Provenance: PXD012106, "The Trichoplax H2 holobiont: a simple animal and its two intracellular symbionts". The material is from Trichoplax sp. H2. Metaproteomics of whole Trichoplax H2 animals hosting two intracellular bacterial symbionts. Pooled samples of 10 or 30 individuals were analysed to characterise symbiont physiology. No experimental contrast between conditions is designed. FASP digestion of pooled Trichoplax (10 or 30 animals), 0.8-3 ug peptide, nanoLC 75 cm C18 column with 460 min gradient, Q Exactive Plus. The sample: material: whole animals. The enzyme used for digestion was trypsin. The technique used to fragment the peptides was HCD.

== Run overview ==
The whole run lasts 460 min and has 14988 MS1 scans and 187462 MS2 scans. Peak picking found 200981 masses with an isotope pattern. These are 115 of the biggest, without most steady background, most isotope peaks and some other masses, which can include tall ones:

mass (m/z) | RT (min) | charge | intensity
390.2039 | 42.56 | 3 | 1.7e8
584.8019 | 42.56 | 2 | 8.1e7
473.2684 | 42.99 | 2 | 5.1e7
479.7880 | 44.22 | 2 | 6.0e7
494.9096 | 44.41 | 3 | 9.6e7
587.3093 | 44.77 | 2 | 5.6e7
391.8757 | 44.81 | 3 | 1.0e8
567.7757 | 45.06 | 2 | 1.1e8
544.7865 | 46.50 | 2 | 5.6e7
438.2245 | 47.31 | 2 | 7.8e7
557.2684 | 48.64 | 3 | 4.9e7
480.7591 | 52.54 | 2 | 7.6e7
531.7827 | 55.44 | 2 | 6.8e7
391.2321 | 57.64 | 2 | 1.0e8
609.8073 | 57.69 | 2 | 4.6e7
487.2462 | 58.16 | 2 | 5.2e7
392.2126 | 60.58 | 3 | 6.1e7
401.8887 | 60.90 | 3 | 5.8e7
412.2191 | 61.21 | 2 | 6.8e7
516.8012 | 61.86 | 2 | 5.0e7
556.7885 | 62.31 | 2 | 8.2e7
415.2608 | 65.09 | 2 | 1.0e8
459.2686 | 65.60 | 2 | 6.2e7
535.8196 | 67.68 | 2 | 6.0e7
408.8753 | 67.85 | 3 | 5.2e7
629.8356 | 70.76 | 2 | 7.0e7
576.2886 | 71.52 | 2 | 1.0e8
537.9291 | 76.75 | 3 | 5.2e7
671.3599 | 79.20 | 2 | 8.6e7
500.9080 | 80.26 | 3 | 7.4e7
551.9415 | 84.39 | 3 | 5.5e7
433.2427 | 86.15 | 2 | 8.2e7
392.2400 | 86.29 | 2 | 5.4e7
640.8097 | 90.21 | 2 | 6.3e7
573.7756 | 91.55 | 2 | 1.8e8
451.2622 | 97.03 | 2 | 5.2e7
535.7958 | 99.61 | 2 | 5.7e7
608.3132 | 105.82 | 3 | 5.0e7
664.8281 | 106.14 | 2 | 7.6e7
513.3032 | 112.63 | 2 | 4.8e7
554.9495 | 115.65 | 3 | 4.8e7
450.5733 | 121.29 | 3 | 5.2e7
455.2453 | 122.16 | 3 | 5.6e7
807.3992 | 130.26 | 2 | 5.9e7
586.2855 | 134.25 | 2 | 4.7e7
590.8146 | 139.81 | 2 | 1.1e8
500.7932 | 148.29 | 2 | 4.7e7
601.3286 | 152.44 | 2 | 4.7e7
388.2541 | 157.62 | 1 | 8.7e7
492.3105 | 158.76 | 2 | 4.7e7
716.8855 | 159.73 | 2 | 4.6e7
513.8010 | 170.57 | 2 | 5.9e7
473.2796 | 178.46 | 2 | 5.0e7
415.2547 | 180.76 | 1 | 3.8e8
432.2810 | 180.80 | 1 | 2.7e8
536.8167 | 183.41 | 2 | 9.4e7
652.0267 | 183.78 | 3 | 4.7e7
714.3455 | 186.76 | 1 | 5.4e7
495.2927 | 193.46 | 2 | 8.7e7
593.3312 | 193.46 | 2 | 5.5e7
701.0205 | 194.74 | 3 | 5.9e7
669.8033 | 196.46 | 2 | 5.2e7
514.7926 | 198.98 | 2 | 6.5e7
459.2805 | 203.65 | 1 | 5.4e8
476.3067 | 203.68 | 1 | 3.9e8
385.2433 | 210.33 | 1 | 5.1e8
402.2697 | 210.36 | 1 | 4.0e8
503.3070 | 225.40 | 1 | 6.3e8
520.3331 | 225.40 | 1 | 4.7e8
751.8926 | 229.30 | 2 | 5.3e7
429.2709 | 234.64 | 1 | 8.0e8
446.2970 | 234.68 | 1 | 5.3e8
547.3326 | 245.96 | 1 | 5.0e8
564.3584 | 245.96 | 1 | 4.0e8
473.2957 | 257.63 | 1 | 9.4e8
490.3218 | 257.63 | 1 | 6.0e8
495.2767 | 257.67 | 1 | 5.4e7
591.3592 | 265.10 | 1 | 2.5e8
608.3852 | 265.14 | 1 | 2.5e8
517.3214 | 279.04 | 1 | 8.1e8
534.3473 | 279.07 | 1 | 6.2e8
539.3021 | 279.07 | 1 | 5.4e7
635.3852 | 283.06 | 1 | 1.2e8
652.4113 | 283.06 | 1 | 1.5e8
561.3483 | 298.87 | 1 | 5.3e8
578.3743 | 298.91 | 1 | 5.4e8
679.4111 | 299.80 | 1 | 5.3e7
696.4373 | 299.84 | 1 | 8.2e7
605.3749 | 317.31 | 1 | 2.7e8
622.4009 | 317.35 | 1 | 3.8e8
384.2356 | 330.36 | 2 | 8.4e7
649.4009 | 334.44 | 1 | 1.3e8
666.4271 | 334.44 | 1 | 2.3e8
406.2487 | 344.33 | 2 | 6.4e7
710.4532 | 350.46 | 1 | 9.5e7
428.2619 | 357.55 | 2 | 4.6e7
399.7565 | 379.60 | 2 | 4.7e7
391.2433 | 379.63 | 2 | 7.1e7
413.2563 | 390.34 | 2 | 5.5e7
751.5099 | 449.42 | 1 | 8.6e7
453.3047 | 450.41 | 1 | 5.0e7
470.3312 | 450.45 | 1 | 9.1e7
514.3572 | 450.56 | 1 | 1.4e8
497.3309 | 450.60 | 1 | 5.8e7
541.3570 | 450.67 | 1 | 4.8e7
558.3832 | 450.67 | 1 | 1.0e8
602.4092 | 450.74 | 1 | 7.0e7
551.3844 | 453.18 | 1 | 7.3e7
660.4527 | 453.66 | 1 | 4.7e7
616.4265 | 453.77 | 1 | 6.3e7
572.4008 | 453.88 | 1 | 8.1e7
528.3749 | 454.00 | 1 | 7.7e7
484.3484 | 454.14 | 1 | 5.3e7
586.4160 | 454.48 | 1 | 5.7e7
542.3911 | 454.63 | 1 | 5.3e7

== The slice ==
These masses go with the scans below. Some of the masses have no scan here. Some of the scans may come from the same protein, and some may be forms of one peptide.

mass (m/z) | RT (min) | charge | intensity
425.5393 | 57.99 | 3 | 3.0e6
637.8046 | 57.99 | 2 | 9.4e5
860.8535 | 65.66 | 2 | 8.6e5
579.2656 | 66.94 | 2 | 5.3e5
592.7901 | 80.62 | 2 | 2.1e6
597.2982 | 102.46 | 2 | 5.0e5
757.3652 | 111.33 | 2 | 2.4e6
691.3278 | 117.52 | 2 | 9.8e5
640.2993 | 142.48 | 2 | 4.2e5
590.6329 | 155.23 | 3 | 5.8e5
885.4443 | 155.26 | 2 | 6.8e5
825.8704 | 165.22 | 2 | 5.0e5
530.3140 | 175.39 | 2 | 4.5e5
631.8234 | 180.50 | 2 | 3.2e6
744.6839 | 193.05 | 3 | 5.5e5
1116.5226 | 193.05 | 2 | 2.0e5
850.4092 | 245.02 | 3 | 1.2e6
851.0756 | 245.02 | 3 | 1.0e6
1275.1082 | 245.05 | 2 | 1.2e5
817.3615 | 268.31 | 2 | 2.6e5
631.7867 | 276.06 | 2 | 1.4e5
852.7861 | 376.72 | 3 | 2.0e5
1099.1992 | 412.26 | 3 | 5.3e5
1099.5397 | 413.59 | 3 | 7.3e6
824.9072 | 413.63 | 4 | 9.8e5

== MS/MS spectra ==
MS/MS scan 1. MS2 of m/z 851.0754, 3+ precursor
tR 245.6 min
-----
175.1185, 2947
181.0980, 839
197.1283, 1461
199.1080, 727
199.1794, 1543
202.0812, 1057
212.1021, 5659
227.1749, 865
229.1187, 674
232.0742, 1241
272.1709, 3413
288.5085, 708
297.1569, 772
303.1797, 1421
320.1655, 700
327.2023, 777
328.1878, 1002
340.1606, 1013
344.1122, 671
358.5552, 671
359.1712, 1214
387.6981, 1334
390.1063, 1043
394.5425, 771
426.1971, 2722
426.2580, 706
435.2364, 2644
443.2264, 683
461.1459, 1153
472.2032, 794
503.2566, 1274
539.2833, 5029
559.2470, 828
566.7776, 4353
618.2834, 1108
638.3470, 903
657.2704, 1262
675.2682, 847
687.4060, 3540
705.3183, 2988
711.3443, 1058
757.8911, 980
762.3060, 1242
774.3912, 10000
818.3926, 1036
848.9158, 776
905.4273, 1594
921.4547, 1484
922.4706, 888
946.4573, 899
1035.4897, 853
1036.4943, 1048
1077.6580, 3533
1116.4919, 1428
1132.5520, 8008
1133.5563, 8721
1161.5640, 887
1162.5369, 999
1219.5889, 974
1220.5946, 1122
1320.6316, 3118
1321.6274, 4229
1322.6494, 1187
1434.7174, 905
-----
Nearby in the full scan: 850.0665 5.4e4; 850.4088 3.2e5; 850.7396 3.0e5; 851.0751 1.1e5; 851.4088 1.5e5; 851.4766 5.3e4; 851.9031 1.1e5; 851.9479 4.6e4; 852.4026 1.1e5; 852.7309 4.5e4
Best match: AC(+57.02)GGDLTSPTGVITSPNFPNQYPR picked at isotope +2
Confidence in the match: 99%
Source protein: Cubilin (TRIADDRAFT_53561, B3RPJ1, Trichoplax adhaerens)
Fragment ions:
* 774.3912 = y6+
* 1133.5563 = y9+ iso1
* 1132.5520 = y9+
* 566.7776 = y9++
* 1321.6274 = y11+ iso1
* 272.1709 = y2+
* 1320.6316 = y11+
* 175.1185 = y1+
* 435.2364 = y3+
* 921.4547 = y7+
* 1116.4919 = b12+
* 387.6981 = y6++
* 657.2704 = b7-H2O+
* 762.3060 = b8+
* 232.0742 = b2+
* 359.1712 = internal PNF
* 461.1459 = b5+
* 1220.5946 = y10+ iso1
* 1036.4943 = y8+ iso1
* 390.1063 = internal C(+57.02)GGD
* 340.1606 = internal PNQ
* 757.8911 = y13-H2O++
* 1219.5889 = y10+
* 1035.4897 = y8+
* 675.2682 = b7+

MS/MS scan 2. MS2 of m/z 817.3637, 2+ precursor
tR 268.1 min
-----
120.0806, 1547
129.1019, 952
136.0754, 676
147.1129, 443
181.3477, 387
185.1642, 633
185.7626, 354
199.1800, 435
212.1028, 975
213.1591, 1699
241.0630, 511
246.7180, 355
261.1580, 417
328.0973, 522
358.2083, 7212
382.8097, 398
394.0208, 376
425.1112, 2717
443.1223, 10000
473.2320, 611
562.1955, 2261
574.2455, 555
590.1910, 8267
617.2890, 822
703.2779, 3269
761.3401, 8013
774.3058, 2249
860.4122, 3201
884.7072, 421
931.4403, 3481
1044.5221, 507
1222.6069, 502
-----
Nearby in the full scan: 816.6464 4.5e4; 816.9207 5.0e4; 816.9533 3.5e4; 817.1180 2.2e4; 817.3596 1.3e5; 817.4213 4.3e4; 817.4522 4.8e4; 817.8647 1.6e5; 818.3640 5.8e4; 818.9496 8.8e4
Best match: C(+39.99)PSDFLAVGSGSDPNK
Confidence in the match: 75%
Source protein: Cubilin (TRIADDRAFT_53561, B3RPJ1, Trichoplax adhaerens), if the peptide is right
Fragment ions:
* 443.1223 = b4+
* 590.1910 = b5+
* 761.3401 = y8+
* 358.2083 = y3+
* 931.4403 = y10+
* 703.2779 = b6+
* 860.4122 = y9+
* 425.1112 = b4-H2O+
* 562.1955 = a5+
* 774.3058 = b7+
* 120.0806 = imm. F
* 212.1028 = internal PN
* 129.1019 = y1-H2O+
* 617.2890 = y6+
* 473.2320 = y4+
* 328.0973 = b3+
* 241.0630 = b2+
* 1044.5221 = y11+
* 147.1129 = y1+
* 261.1580 = y2+

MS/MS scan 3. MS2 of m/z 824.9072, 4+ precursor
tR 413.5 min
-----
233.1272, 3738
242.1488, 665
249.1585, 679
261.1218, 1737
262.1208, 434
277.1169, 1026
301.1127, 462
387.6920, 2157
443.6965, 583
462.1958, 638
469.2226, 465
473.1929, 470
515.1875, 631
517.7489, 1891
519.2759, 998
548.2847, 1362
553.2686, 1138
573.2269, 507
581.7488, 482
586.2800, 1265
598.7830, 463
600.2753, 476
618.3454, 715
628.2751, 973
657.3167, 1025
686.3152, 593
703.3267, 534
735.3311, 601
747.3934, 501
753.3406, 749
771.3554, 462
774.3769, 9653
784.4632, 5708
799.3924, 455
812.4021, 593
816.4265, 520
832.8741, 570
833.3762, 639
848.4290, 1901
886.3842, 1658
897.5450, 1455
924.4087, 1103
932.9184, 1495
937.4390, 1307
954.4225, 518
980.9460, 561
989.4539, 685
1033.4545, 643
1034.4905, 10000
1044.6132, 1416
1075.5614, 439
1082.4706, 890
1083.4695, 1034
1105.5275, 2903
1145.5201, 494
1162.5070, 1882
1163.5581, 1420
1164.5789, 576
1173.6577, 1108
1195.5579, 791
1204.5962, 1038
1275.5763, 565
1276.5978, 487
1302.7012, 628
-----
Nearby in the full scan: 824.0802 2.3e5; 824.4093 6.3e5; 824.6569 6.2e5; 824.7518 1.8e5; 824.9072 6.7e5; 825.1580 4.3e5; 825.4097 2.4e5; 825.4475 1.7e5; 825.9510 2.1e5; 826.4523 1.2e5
Best match: no peptide assigned

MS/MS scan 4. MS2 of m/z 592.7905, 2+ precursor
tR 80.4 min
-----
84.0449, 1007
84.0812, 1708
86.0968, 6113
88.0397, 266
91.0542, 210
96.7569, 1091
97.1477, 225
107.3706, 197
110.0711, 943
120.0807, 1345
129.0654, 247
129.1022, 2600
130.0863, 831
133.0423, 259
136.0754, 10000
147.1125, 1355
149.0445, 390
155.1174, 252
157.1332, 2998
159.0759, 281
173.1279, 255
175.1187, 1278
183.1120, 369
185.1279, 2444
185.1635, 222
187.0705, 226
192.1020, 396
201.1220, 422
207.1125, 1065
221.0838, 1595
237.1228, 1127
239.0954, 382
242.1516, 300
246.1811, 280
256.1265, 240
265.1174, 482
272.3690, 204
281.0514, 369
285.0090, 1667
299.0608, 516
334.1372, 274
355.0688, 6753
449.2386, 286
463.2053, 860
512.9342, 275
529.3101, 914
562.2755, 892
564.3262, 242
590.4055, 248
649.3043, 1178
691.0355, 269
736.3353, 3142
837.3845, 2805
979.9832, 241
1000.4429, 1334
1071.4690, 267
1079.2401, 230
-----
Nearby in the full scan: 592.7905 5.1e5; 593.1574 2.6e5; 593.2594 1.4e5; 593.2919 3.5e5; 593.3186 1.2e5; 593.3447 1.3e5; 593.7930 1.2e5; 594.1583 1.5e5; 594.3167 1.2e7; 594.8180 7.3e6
Best match: LAYTSSVC(+57.02)GAR
Confidence in the match: 99%
Source protein: Cubilin (TRIADDRAFT_53561, B3RPJ1, Trichoplax adhaerens)
Fragment ions:
* 136.0754 = imm. Y
* 86.0968 = imm. L/I
* 736.3353 = y7+
* 157.1332 = a2+
* 837.3845 = y8+
* 185.1279 = b2+
* 1000.4429 = y9+
* 175.1187 = y1+
* 649.3043 = y6+
* 237.1228 = internal YT-CO
* 562.2755 = y5+
* 463.2053 = y4+
* 265.1174 = internal YT
* 449.2386 = b4+
* 1071.4690 = y10+
* 133.0423 = imm. C(cam)
* 129.0654 = internal GA

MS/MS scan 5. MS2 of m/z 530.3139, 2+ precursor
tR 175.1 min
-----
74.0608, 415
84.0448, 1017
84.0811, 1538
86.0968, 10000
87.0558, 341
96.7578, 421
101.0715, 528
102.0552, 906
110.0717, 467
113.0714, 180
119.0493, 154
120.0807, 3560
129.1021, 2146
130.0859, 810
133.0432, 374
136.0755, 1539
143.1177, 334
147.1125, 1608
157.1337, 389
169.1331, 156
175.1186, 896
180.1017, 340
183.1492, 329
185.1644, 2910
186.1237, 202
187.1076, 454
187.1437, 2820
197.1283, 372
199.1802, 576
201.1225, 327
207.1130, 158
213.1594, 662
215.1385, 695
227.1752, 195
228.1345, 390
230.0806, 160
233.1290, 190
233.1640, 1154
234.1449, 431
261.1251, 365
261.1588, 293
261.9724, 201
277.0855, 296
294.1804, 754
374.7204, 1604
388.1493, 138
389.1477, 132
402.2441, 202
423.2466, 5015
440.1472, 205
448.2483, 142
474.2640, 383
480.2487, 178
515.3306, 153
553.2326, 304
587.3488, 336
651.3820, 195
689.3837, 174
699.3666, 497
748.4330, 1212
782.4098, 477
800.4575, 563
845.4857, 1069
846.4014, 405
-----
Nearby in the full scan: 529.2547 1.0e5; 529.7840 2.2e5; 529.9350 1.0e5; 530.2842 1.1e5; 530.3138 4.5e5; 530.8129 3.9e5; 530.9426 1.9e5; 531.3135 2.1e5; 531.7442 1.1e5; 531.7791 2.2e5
Best match: TLPPYLISR
Confidence in the match: 99%
Source protein: Cubilin (TRIADDRAFT_53561, B3RPJ1, Trichoplax adhaerens)
Fragment ions:
* 86.0968 = imm. L/I
* 423.2466 = y7++
* 187.1437 = a2+
* 374.7204 = y6++
* 136.0755 = imm. Y
* 748.4330 = y6+
* 845.4857 = y7+
* 175.1186 = y1+
* 294.1804 = b3-H2O+
* 215.1385 = b2+
* 199.1802 = internal LI-CO
* 74.0608 = a1+
* 197.1283 = b2-H2O+
* 261.1251 = internal PY
* 201.1225 = internal IS
* 651.3820 = y5+
* 227.1752 = internal LI
* 233.1290 = internal PY-CO

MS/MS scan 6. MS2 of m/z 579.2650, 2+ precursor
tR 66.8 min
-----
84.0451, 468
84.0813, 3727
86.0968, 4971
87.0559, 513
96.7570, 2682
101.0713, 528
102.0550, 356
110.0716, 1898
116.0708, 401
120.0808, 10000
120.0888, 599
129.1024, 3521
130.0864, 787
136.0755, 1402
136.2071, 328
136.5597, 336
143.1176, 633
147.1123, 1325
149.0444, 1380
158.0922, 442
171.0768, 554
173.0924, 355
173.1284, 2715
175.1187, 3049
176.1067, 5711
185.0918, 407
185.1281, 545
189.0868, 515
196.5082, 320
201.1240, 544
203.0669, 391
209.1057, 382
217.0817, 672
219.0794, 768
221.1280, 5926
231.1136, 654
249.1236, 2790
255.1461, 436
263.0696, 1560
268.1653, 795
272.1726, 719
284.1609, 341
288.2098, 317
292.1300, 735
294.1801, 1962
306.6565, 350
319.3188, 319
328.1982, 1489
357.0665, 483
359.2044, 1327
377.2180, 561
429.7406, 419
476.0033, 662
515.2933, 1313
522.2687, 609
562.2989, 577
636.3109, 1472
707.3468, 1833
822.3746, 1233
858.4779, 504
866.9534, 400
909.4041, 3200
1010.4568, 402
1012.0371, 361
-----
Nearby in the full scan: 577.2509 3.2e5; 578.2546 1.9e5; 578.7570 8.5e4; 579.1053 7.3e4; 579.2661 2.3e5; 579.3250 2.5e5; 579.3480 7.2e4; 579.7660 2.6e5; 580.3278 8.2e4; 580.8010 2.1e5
Best match: FTSDANYSPR
Confidence in the match: 99%
Source protein: Cubilin (TRIADDRAFT_53561, B3RPJ1, Trichoplax adhaerens)
Fragment ions:
* 120.0808 = imm. F
* 221.1280 = a2+
* 909.4041 = y8+
* 175.1187 = y1+
* 249.1236 = b2+
* 707.3468 = y6+
* 636.3109 = y5+
* 136.0755 = imm. Y
* 359.2044 = y3+
* 822.3746 = y7+
* 272.1726 = y2+
* 231.1136 = b2-H2O+
* 522.2687 = y4+
* 171.0768 = internal TS-H2O
* 189.0868 = internal TS
* 87.0559 = imm. N
* 158.0922 = y1-NH3+
* 255.1461 = y2-NH3+
* 185.0918 = internal SP
* 1010.4568 = y9+
* 203.0669 = internal SD

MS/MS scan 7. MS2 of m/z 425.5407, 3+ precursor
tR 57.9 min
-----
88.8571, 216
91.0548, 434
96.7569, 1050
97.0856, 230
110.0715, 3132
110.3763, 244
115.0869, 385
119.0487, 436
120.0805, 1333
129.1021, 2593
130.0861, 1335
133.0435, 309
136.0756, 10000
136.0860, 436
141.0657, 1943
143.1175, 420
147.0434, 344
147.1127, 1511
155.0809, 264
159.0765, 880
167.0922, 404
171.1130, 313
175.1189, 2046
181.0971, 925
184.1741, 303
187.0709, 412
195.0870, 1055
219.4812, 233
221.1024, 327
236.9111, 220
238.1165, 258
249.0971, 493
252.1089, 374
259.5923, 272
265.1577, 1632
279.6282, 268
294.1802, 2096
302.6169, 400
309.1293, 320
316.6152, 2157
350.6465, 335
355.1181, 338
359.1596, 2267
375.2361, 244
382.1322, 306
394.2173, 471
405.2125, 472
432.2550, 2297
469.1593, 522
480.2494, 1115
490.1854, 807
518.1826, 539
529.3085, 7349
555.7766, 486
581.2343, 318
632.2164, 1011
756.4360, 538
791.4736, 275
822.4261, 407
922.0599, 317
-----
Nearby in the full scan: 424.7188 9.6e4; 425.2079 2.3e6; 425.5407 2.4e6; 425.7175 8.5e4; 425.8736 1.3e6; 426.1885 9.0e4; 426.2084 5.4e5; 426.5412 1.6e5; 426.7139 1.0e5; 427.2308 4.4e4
Best match: YC(+57.02)GHNLPGTVR picked at isotope +1
Confidence in the match: 99%
Source protein: Cubilin (TRIADDRAFT_53561, B3RPJ1, Trichoplax adhaerens)
Fragment ions:
* 136.0756 = imm. Y
* 529.3085 = y5+
* 110.0715 = imm. H
* 432.2550 = y4+
* 316.6152 = b5++
* 175.1189 = y1+
* 141.0657 = internal GT-H2O
* 265.1577 = y5++
* 195.0870 = internal GH
* 159.0765 = internal GT
* 490.1854 = a4+
* 518.1826 = b4+
* 756.4360 = y7+
* 469.1593 = internal C(+57.02)GHN
* 555.7766 = y10++
* 167.0922 = internal GH-CO
* 252.1089 = internal HN
* 355.1181 = internal C(+57.02)GH
* 309.1293 = internal GHN
* 133.0435 = imm. C(cam)
* 259.5923 = b4++
* 155.0809 = internal PG
* 375.2361 = y3+

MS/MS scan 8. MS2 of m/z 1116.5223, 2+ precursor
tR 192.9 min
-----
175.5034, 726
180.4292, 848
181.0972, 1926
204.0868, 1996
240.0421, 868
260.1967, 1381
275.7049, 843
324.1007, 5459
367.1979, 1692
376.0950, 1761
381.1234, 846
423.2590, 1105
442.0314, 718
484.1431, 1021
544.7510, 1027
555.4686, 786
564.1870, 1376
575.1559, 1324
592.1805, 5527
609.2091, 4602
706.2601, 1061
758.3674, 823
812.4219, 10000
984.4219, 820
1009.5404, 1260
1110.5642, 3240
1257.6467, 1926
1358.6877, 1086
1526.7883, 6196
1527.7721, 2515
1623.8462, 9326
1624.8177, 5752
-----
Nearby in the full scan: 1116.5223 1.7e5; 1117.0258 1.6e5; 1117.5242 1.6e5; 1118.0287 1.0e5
Best match: YC(+57.02)GNNPPATFTSTGNNLYIK
Confidence in the match: 99%
Source protein: Cubilin (TRIADDRAFT_53561, B3RPJ1, Trichoplax adhaerens)
Fragment ions:
* 812.4219 = y15++
* 1623.8462 = y15+
* 1526.7883 = y14+
* 592.1805 = b5-NH3+
* 324.1007 = b2+
* 609.2091 = b5+
* 1110.5642 = y10+
* 1257.6467 = y11+
* 367.1979 = internal PPAT
* 260.1967 = y2+
* 1009.5404 = y9+
* 423.2590 = y3+
* 1358.6877 = y12+
* 706.2601 = b6+
* 381.1234 = b3+

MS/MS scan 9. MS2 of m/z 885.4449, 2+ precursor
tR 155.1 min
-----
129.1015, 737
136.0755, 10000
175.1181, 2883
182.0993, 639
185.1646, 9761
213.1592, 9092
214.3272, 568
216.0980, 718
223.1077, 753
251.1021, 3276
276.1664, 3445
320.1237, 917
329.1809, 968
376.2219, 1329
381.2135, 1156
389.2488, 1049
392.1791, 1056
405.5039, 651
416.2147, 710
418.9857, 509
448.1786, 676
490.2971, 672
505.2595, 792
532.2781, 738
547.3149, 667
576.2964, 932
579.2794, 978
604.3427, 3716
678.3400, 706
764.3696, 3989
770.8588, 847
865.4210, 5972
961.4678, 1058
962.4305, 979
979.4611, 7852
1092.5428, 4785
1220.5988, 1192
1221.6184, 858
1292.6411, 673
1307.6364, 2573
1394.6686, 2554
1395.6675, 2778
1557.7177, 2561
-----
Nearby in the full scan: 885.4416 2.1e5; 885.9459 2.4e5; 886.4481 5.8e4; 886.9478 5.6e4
Best match: LVYSSQLNTC(+57.02)GGTLTR
Confidence in the match: 99%
Source protein: Cubilin (TRIADDRAFT_53561, B3RPJ1, Trichoplax adhaerens)
Fragment ions:
* 136.0755 = imm. Y
* 185.1646 = a2+
* 213.1592 = b2+
* 979.4611 = y9+
* 865.4210 = y8+
* 1092.5428 = y10+
* 764.3696 = y7+
* 604.3427 = y6+
* 276.1664 = y2+
* 251.1021 = internal YS
* 175.1181 = y1+
* 1395.6675 = y13+ iso1
* 1307.6364 = y12+
* 1557.7177 = y14+
* 1394.6686 = y13+
* 376.2219 = b3+
* 1220.5988 = y11+
* 389.2488 = y3+
* 962.4305 = y9-NH3+
* 329.1809 = internal SQL
* 770.8588 = y14-NH3++
* 223.1077 = internal YS-CO
* 532.2781 = b5-H2O+
* 216.0980 = internal SQ
* 416.2147 = internal SSQL
* 678.3400 = b6+
* 490.2971 = y4+
* 547.3149 = y5+

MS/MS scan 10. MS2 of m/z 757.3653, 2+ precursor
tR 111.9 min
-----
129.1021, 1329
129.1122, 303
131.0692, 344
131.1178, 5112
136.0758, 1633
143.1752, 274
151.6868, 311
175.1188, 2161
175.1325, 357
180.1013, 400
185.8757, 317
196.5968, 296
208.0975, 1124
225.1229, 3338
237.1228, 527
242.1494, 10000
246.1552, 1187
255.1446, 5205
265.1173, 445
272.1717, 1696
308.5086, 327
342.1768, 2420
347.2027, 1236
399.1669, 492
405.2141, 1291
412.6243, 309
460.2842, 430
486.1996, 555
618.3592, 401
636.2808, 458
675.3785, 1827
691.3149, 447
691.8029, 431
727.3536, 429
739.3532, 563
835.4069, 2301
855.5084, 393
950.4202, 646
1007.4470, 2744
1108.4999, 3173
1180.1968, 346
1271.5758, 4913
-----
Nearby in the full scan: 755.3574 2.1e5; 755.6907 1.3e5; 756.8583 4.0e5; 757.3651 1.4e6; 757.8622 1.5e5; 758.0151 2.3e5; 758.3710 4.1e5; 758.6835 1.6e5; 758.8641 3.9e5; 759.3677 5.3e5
Best match: LQYTGDC(+57.02)GGTLTAR picked at isotope +1
Confidence in the match: 90%
Source protein: Cubilin (TRIADDRAFT_53561, B3RPJ1, Trichoplax adhaerens)
Fragment ions:
* 242.1494 = b2+
* 1271.5758 = y12+
* 225.1229 = b2-NH3+
* 1108.4999 = y11+
* 1007.4470 = y10+
* 835.4069 = y8+
* 175.1188 = y1+
* 675.3785 = y7+
* 136.0758 = imm. Y
* 405.2141 = b3+
* 347.2027 = y3+
* 246.1552 = y2+
* 950.4202 = y9+
* 237.1228 = internal YT-CO
* 636.2808 = y12++
* 691.3149 = y13-H2O++
* 265.1173 = internal YT
* 691.8029 = y13-NH3++
* 460.2842 = y4+
* 618.3592 = y6+
* 129.1122 = imm. R

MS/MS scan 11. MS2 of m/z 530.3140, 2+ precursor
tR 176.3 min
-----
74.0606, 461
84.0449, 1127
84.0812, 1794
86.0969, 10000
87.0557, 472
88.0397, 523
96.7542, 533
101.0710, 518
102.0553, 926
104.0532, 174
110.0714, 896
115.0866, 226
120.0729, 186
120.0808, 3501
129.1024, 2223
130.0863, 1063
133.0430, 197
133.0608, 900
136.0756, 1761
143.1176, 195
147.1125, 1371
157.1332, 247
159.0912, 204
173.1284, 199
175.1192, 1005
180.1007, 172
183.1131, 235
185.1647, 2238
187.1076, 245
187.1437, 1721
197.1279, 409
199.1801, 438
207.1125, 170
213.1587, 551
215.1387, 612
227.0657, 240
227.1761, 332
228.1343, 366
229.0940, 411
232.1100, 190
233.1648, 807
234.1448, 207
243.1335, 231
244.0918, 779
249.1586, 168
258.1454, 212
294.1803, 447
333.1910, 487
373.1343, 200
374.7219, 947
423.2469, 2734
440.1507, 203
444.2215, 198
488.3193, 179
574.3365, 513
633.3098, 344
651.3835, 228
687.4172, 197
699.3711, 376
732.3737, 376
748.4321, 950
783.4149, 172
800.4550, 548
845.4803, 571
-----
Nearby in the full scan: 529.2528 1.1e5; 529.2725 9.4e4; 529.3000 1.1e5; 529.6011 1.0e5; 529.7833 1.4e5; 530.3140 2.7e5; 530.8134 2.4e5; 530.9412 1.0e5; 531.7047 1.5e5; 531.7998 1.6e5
Same precursor as scan 5. Shared peaks include scan 5's b2+, y1+, y5+, y6+, y6++, y7+ and y7++.
Best match: TLPPYLISR
Confidence in the match: 95%
Source protein: Cubilin (TRIADDRAFT_53561, B3RPJ1, Trichoplax adhaerens)
Fragment ions:
* 86.0969 = imm. L/I
* 423.2469 = y7++
* 136.0756 = imm. Y
* 187.1437 = a2+
* 175.1192 = y1+
* 748.4321 = y6+
* 374.7219 = y6++
* 215.1387 = b2+
* 845.4803 = y7+
* 74.0606 = a1+
* 294.1803 = b3-H2O+
* 199.1801 = internal LI-CO
* 197.1279 = b2-H2O+
* 227.1761 = internal LI
* 651.3835 = y5+
* 488.3193 = y4+

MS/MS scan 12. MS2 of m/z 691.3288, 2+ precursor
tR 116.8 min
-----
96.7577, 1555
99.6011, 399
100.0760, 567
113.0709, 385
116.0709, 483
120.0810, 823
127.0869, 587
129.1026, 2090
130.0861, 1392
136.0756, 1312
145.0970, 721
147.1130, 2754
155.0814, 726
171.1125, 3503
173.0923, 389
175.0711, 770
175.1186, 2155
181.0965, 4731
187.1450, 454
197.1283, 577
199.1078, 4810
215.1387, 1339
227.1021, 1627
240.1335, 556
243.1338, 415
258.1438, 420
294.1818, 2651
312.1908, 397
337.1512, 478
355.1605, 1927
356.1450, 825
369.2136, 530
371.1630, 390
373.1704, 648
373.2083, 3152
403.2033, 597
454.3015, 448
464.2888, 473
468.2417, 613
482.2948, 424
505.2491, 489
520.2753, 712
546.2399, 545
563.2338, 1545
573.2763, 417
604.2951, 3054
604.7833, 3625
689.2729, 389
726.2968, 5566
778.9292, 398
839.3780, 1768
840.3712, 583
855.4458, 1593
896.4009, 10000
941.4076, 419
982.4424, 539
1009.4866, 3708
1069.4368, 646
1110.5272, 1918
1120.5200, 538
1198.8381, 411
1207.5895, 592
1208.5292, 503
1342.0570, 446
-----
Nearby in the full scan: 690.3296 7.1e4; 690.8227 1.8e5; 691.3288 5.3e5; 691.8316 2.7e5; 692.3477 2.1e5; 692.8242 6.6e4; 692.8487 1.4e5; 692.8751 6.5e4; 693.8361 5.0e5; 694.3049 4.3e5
Best match: SSPTLGIYC(+57.02)NNR
Confidence in the match: 99%
Source protein: Cubilin (TRIADDRAFT_53561, B3RPJ1, Trichoplax adhaerens)
Fragment ions:
* 896.4009 = y7+
* 726.2968 = y5+
* 199.1078 = internal PT
* 181.0965 = internal PT-H2O
* 1009.4866 = y8+
* 171.1125 = internal LG
* 604.2951 = y10++
* 294.1818 = internal PTL-H2O
* 175.1186 = y1+
* 355.1605 = b4-H2O+
* 1110.5272 = y9+
* 839.3780 = y6+
* 563.2338 = y4+
* 215.1387 = internal TL
* 136.0756 = imm. Y
* 175.0711 = b2+
* 373.1704 = b4+
* 468.2417 = b5-H2O+
* 403.2033 = y3+
* 1207.5895 = y10+
* 197.1283 = internal TL-H2O
* 369.2136 = internal PTLG
* 505.2491 = y8++
* 187.1450 = internal TL-CO
* 482.2948 = internal PTLGI
* 312.1908 = internal PTL

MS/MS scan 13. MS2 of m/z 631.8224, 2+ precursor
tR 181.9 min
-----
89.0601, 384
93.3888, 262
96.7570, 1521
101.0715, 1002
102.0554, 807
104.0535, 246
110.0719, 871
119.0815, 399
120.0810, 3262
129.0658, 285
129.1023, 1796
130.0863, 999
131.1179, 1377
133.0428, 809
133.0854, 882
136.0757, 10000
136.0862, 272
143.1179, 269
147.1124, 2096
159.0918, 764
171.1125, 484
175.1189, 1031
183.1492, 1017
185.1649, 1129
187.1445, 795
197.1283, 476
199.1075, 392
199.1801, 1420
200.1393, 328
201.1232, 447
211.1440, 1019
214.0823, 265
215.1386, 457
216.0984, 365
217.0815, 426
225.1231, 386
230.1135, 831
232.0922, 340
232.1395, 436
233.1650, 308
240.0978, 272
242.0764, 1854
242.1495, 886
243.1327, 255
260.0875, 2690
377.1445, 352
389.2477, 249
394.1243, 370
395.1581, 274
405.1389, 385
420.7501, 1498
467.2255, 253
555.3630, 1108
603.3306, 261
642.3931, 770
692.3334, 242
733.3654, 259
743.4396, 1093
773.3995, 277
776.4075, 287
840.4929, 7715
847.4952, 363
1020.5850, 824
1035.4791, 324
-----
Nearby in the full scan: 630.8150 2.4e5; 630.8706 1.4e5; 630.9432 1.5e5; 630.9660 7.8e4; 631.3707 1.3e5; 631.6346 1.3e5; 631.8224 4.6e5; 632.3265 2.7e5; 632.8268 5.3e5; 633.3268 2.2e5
Best match: DGSYPTSPLLGR
Confidence in the match: 99%
Source protein: Cubilin (TRIADDRAFT_53561, B3RPJ1, Trichoplax adhaerens)
Fragment ions:
* 136.0757 = imm. Y
* 840.4929 = y8+
* 260.0875 = b3+
* 242.0764 = b3-H2O+
* 420.7501 = y8++
* 555.3630 = y5+
* 743.4396 = y7+
* 175.1189 = y1+
* 211.1440 = internal PL
* 183.1492 = internal PL-CO
* 642.3931 = y6+
* 171.1125 = internal LG
* 232.1395 = y2+
* 199.1075 = internal PT
* 405.1389 = b4-H2O+
* 232.0922 = a3+
* 143.1179 = internal LG-CO

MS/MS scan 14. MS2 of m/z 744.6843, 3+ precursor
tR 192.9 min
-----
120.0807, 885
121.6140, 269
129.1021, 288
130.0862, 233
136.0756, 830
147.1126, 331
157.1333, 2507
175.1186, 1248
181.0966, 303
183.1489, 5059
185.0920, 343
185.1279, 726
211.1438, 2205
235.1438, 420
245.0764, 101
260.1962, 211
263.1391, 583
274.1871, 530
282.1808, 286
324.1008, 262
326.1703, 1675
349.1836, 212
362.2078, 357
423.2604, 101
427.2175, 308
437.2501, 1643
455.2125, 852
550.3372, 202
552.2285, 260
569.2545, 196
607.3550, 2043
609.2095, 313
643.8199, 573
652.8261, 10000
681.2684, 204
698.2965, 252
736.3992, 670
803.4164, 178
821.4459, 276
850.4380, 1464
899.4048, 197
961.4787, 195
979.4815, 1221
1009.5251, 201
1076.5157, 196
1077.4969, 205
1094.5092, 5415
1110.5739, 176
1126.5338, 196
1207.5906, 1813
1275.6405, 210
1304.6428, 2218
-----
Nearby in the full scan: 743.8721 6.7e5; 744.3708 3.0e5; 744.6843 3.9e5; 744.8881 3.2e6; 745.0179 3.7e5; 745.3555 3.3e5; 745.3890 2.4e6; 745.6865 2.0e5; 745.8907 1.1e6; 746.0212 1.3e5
The same neutral mass as scan 8, in a different charge state and at about the same time. Recurring here: that scan's b2+, b5+, y2+, y3+, y9+ and y10+.
Best match: YC(+57.02)GNNPPATFTSTGNNLYIK
Confidence in the match: 90%
Source protein: Cubilin (TRIADDRAFT_53561, B3RPJ1, Trichoplax adhaerens)
Fragment ions:
* 120.0807 = imm. F
* 136.0756 = imm. Y
* 147.1126 = y1+
* 609.2095 = b5+
* 129.1021 = y1-H2O+
* 821.4459 = y7+
* 324.1008 = b2+
* 130.0862 = y1-NH3+
* 260.1962 = y2+
* 1009.5251 = y9+
* 803.4164 = y15-H2O++
* 1110.5739 = y10+
* 423.2604 = y3+
Probable co-eluting peptide: AIPLDENEGIYVR, 2+, precursor 744.89. Ions: y1+ 175.1186, b2+ 185.1279, y2+ 274.1871, b3+ 282.1808, y3+ 437.2501, y4+ 550.3372, y5+ 607.3550, y6+ 736.3992, y7+ 850.4380, y8+ 979.4815, y9+ 1094.5092, y10+ 1207.5906, y11+ 1304.6428

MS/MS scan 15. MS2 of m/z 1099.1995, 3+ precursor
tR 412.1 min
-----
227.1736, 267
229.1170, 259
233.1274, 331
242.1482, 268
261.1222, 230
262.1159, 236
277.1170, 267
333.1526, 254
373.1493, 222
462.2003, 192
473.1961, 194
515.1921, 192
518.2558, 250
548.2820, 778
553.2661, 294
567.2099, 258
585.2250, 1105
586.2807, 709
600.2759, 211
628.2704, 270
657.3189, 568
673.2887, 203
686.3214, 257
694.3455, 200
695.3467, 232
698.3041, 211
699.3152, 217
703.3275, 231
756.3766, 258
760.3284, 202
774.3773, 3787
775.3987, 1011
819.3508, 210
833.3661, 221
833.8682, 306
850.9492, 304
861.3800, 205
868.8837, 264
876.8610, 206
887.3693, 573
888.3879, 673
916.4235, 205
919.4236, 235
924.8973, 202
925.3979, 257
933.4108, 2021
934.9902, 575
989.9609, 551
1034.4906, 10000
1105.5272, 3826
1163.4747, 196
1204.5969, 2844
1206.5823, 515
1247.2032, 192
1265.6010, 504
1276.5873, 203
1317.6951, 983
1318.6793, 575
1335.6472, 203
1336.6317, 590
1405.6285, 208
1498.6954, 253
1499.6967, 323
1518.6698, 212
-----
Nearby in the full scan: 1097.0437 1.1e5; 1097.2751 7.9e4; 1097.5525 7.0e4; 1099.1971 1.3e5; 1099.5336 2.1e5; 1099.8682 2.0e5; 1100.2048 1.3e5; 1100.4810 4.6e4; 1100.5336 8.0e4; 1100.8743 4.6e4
Best match: no reliable match

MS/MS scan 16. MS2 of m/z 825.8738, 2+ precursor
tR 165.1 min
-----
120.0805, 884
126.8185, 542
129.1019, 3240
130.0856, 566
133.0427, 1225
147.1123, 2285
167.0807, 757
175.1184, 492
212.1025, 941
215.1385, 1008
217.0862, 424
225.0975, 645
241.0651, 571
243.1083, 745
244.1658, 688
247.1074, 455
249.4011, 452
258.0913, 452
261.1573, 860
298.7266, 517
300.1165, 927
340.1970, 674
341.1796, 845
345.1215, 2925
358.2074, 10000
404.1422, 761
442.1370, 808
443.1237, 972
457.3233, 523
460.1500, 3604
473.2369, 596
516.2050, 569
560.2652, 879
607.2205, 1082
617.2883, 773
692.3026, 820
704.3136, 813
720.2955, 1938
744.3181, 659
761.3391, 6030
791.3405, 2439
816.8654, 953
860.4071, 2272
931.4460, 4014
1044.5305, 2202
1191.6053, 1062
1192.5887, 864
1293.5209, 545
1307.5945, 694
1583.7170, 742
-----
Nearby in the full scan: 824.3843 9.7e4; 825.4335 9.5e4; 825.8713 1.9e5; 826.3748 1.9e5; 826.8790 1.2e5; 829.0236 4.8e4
Best match: C(+57.02)PSDFLAVGSGSDPNK
Confidence in the match: 99%
Source protein: Cubilin (TRIADDRAFT_53561, B3RPJ1, Trichoplax adhaerens)
Fragment ions:
* 358.2074 = y3+
* 761.3391 = y8+
* 931.4460 = y10+
* 460.1500 = b4+
* 129.1019 = y1-H2O+
* 345.1215 = b3+
* 791.3405 = b7+
* 147.1123 = y1+
* 860.4071 = y9+
* 1044.5305 = y11+
* 720.2955 = b6+
* 133.0427 = a1+
* 607.2205 = b5+
* 1191.6053 = y12+
* 816.8654 = precursor-H2O++
* 212.1025 = internal PN
* 300.1165 = internal PSD
* 120.0805 = imm. F
* 560.2652 = y5+
* 261.1573 = y2+
* 341.1796 = y3-NH3+
* 692.3026 = a6+
* 704.3136 = y7+
* 442.1370 = b4-H2O+
* 617.2883 = y6+
* 340.1970 = y3-H2O+
* 744.3181 = y8-NH3+
* 473.2369 = y4+
* 130.0856 = y1-NH3+
* 1293.5209 = b13+
* 258.0913 = b2+

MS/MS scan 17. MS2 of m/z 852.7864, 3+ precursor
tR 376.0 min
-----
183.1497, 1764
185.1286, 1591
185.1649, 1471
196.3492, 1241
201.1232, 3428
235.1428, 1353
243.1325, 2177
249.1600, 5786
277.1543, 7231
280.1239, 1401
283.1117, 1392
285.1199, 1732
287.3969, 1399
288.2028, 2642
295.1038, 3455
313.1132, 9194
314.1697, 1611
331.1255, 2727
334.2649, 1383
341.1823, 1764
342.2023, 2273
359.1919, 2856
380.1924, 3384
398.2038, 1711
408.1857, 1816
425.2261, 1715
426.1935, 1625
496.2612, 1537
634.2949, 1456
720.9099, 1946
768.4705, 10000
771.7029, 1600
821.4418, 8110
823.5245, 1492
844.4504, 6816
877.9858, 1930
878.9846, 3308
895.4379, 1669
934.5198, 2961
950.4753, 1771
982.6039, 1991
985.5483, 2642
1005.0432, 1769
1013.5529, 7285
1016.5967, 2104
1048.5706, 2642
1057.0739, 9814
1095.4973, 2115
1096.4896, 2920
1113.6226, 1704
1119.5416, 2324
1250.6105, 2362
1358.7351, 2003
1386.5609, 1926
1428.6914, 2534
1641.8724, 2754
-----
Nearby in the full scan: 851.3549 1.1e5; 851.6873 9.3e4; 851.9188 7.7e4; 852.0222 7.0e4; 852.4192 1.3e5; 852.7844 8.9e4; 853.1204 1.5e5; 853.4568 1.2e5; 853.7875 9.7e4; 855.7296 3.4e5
Best match: EGGSISGTLISNLC(+57.02)GQTLPRPIASK
Confidence in the match: 90%
Source protein: Cubilin (TRIADDRAFT_53561, B3RPJ1, Trichoplax adhaerens)
Fragment ions:
* 768.4705 = y7+
* 1057.0739 = y20++
* 313.1132 = b4-H2O+
* 821.4418 = y15++
* 1013.5529 = y19++
* 249.1600 = y5-H2O++
* 201.1232 = y4-NH3++
* 934.5198 = y17++
* 359.1919 = internal ISGT
* 1641.8724 = y15+
* 331.1255 = b4+
* 1048.5706 = y20-NH3++
* 1428.6914 = b15-H2O+
* 982.6039 = y9+
* 720.9099 = y13++
* 877.9858 = y16++
* 1005.0432 = y19-NH3++
* 1113.6226 = y21++
* 426.1935 = b5-H2O+
* 185.1286 = internal IA

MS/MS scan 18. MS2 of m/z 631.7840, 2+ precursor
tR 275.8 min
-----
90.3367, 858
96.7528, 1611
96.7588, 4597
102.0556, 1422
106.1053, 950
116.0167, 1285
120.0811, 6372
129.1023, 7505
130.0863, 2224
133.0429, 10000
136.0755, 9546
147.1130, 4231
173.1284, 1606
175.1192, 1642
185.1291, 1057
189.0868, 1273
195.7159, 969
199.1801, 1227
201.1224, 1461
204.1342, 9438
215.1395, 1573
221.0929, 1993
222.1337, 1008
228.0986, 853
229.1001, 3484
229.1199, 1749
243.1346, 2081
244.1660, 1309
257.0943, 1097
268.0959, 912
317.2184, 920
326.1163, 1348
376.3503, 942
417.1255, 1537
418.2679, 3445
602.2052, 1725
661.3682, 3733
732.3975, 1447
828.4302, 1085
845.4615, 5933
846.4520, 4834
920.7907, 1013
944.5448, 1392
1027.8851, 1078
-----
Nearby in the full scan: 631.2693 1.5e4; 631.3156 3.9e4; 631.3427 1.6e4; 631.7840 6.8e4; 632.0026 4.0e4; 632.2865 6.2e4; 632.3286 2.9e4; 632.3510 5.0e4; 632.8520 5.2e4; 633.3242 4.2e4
Best match: C(+39.99)IC(+57.02)NAGWTIGK
Confidence in the match: 75%
Source protein: Cubilin (TRIADDRAFT_53561, B3RPJ1, Trichoplax adhaerens), if the peptide is right
Fragment ions:
* 133.0429 = imm. C(cam)
* 204.1342 = y2+
* 129.1023 = y1-H2O+
* 846.4520 = y8+
* 147.1130 = y1+
* 661.3682 = y6+
* 229.1001 = a2+
* 418.2679 = y4+
* 130.0863 = y1-NH3+
* 602.2052 = b5+
* 417.1255 = b3+
* 732.3975 = y7+
* 116.0167 = a1+
* 257.0943 = b2+
* 828.4302 = y8-H2O+
* 317.2184 = y3+

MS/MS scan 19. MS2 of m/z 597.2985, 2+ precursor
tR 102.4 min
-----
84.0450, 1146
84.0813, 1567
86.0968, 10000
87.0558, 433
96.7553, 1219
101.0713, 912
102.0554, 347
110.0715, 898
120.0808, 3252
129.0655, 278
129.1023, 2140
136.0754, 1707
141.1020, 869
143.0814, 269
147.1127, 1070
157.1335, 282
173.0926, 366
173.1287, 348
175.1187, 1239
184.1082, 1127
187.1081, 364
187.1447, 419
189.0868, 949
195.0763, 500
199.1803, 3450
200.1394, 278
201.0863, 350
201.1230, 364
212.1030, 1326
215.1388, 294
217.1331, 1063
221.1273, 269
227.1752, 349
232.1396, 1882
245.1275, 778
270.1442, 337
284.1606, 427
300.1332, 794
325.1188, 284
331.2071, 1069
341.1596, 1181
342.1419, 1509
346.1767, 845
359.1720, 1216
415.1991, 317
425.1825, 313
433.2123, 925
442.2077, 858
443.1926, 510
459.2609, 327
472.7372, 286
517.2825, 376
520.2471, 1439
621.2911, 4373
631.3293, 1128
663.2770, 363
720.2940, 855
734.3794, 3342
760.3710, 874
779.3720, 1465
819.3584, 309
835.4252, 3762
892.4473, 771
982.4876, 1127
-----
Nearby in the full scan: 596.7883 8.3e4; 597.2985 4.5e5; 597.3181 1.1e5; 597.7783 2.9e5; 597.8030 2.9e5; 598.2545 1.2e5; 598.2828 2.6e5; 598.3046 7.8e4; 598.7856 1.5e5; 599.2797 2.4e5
Best match: NPFTITSSGNR
Confidence in the match: 99%
Source protein: Cubilin (TRIADDRAFT_53561, B3RPJ1, Trichoplax adhaerens)
Fragment ions:
* 86.0968 = imm. L/I
* 621.2911 = y6+
* 835.4252 = y8+
* 734.3794 = y7+
* 120.0808 = imm. F
* 342.1419 = b3-NH3+
* 520.2471 = y5+
* 212.1030 = b2+
* 175.1187 = y1+
* 359.1720 = b3+
* 341.1596 = b3-H2O+
* 982.4876 = y9+
* 184.1082 = a2+
* 217.1331 = internal PF-CO
* 189.0868 = internal TS
* 433.2123 = y4+
* 442.2077 = b4-H2O+
* 346.1767 = y3+
* 245.1275 = internal PF
* 443.1926 = b4-NH3+
* 195.0763 = b2-NH3+
* 87.0558 = a1+
* 187.1447 = internal TI-CO
* 459.2609 = internal PFTI
* 415.1991 = y4-H2O+
* 215.1388 = internal TI

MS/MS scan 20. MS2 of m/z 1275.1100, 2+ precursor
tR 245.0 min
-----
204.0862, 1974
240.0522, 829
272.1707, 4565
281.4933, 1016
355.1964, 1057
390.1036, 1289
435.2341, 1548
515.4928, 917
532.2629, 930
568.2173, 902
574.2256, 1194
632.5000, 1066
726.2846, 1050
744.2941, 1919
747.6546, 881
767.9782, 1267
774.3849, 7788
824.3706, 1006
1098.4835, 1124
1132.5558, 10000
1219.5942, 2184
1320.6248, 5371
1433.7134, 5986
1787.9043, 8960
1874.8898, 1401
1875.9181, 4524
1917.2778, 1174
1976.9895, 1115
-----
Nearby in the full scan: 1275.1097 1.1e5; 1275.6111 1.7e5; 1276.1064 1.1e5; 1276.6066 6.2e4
Best match: AC(+57.02)GGDLTSPTGVITSPNFPNQYPR
Confidence in the match: 90%
Source protein: Cubilin (TRIADDRAFT_53561, B3RPJ1, Trichoplax adhaerens)
Fragment ions:
* 1132.5558 = y9+
* 1787.9043 = y16+
* 774.3849 = y6+
* 1433.7134 = y12+
* 1320.6248 = y11+
* 272.1707 = y2+
* 1219.5942 = y10+
* 744.2941 = b8-H2O+
* 435.2341 = y3+
* 390.1036 = internal C(+57.02)GGD
* 574.2256 = b6+
* 1098.4835 = b12-H2O+
* 355.1964 = internal PTGV

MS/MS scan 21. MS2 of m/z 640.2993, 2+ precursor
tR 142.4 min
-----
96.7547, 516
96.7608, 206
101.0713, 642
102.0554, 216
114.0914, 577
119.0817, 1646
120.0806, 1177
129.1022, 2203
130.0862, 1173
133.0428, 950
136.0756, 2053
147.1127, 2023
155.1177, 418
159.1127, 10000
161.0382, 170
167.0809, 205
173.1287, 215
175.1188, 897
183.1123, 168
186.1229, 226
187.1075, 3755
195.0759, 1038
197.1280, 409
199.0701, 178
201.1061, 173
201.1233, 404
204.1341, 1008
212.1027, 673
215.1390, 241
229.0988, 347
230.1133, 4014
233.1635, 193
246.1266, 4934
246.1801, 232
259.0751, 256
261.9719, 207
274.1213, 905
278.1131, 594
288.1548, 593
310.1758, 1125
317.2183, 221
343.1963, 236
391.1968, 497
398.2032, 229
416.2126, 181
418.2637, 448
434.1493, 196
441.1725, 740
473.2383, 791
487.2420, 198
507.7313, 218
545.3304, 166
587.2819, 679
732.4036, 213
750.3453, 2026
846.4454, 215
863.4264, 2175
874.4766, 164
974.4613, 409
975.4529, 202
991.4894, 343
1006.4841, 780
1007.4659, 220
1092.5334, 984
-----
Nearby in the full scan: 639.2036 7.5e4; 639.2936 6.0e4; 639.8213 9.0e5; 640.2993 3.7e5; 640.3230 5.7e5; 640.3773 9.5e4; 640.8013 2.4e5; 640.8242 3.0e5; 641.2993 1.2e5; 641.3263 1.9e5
Best match: C(+57.02)IC(+57.02)NAGWTIGK
Confidence in the match: 99%
Source protein: Cubilin (TRIADDRAFT_53561, B3RPJ1, Trichoplax adhaerens)
Fragment ions:
* 246.1266 = a2+
* 187.1075 = y2-NH3+
* 129.1022 = y1-H2O+
* 147.1127 = y1+
* 130.0862 = y1-NH3+
* 204.1341 = y2+
* 133.0428 = a1+
* 274.1213 = b2+
* 1006.4841 = y9+
* 418.2637 = y4+
* 186.1229 = y2-H2O+
* 317.2183 = y3+
* 846.4454 = y8+
* 732.4036 = y7+
* 434.1493 = b3+
Probable co-eluting peptide: SVTQIYNYYK, 2+, precursor 639.82. Ions: b3+ 288.1548, y2+ 310.1758, b4+ 416.2126, y3+ 473.2383, y4+ 587.2819, y5+ 750.3453, y6+ 863.4264, y7+ 991.4894, y8+ 1092.5334

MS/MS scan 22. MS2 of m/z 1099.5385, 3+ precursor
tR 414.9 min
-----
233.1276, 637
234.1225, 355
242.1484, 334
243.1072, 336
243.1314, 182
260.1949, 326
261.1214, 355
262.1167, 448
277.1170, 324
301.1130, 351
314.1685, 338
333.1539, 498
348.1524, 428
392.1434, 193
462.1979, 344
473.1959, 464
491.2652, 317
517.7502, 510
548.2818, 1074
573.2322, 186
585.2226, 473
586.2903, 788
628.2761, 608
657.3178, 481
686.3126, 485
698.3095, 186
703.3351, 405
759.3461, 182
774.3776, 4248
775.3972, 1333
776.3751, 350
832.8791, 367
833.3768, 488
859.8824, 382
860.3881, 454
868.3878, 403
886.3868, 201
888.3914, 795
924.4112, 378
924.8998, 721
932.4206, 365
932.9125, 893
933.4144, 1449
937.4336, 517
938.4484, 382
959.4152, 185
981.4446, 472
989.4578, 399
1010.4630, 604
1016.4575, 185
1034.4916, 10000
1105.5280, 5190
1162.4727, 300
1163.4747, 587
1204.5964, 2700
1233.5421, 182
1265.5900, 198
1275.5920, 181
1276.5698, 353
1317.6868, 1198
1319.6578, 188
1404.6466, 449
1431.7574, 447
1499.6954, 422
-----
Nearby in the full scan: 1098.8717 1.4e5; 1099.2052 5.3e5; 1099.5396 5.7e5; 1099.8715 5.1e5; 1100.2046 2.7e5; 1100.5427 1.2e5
Best match: unidentified

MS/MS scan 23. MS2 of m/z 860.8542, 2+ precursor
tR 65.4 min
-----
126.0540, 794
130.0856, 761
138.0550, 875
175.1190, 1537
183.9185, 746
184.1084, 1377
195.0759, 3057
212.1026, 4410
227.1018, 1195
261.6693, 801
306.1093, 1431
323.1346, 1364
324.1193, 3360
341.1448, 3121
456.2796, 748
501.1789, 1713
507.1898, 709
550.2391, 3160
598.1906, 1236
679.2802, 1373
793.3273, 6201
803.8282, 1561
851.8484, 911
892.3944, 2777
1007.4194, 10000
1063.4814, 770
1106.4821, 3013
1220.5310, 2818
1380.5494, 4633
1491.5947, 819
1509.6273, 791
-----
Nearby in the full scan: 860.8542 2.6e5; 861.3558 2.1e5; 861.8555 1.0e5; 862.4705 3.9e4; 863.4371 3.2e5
Best match: NPEC(+57.02)NVDVNEC(+57.02)NTR
Confidence in the match: 99%
Source protein: Cubilin (TRIADDRAFT_53561, B3RPJ1, Trichoplax adhaerens)
Fragment ions:
* 1007.4194 = y8+
* 793.3273 = y6+
* 1380.5494 = y11+
* 212.1026 = b2+
* 324.1193 = b3-NH3+
* 550.2391 = y4+
* 341.1448 = b3+
* 195.0759 = b2-NH3+
* 1106.4821 = y9+
* 1220.5310 = y10+
* 892.3944 = y7+
* 501.1789 = b4+
* 803.8282 = y13++
* 175.1190 = y1+
* 184.1084 = a2+
* 679.2802 = y5+
* 323.1346 = b3-H2O+
* 598.1906 = b5-NH3+
* 227.1018 = internal PE
* 851.8484 = precursor-H2O++
* 1491.5947 = y12-H2O+

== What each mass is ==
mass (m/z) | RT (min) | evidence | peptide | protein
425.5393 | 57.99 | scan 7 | YC(+57.02)GHNLPGTVR picked at isotope +1 | Cubilin (B3RPJ1)
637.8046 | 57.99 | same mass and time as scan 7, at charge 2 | YC(+57.02)GHNLPGTVR picked at isotope +1 | Cubilin (B3RPJ1)
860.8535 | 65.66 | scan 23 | NPEC(+57.02)NVDVNEC(+57.02)NTR | Cubilin (B3RPJ1)
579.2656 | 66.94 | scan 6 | FTSDANYSPR | Cubilin (B3RPJ1)
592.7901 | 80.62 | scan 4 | LAYTSSVC(+57.02)GAR | Cubilin (B3RPJ1)
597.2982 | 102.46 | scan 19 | NPFTITSSGNR | Cubilin (B3RPJ1)
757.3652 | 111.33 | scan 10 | LQYTGDC(+57.02)GGTLTAR picked at isotope +1 | Cubilin (B3RPJ1)
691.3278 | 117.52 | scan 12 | SSPTLGIYC(+57.02)NNR | Cubilin (B3RPJ1)
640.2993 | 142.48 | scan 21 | C(+57.02)IC(+57.02)NAGWTIGK | Cubilin (B3RPJ1)
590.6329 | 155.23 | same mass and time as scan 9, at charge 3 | LVYSSQLNTC(+57.02)GGTLTR | Cubilin (B3RPJ1)
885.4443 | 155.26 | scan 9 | LVYSSQLNTC(+57.02)GGTLTR | Cubilin (B3RPJ1)
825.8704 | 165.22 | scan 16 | C(+57.02)PSDFLAVGSGSDPNK | Cubilin (B3RPJ1)
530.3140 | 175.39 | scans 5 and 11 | TLPPYLISR | Cubilin (B3RPJ1)
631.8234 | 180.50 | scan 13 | DGSYPTSPLLGR | Cubilin (B3RPJ1)
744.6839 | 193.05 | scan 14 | YC(+57.02)GNNPPATFTSTGNNLYIK | Cubilin (B3RPJ1)
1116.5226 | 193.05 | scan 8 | YC(+57.02)GNNPPATFTSTGNNLYIK | Cubilin (B3RPJ1)
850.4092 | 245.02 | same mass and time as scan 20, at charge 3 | AC(+57.02)GGDLTSPTGVITSPNFPNQYPR | Cubilin (B3RPJ1)
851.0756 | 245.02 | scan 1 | AC(+57.02)GGDLTSPTGVITSPNFPNQYPR picked at isotope +2 | Cubilin (B3RPJ1)
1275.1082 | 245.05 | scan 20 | AC(+57.02)GGDLTSPTGVITSPNFPNQYPR | Cubilin (B3RPJ1)
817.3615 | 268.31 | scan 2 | C(+39.99)PSDFLAVGSGSDPNK (uncertain) | Cubilin (B3RPJ1), if the peptide is right
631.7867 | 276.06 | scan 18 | C(+39.99)IC(+57.02)NAGWTIGK (uncertain) | Cubilin (B3RPJ1), if the peptide is right
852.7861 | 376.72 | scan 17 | EGGSISGTLISNLC(+57.02)GQTLPRPIASK | Cubilin (B3RPJ1)
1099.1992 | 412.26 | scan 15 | unassigned | -
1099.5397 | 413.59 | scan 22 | unassigned | -
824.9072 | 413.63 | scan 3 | unassigned | -

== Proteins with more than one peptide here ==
- Scans 1, 4, 5, 6, 7, 8, 9, 10, 11, 12, 13, 14, 16, 17, 19, 20, 21 and 23: 15 peptides of Cubilin (TRIADDRAFT_53561, B3RPJ1, Trichoplax adhaerens). These scans cover residues 224-248, 636-660, 765-784, 898-907, 1041-1064, 1119-1127, 1219-1230, 1264-1277, 1325-1340, 1383-1393, 1455-1477, 1577-1587 and 1724-1739 of its 3339 residues. Scans 2 and 18 may belong here too.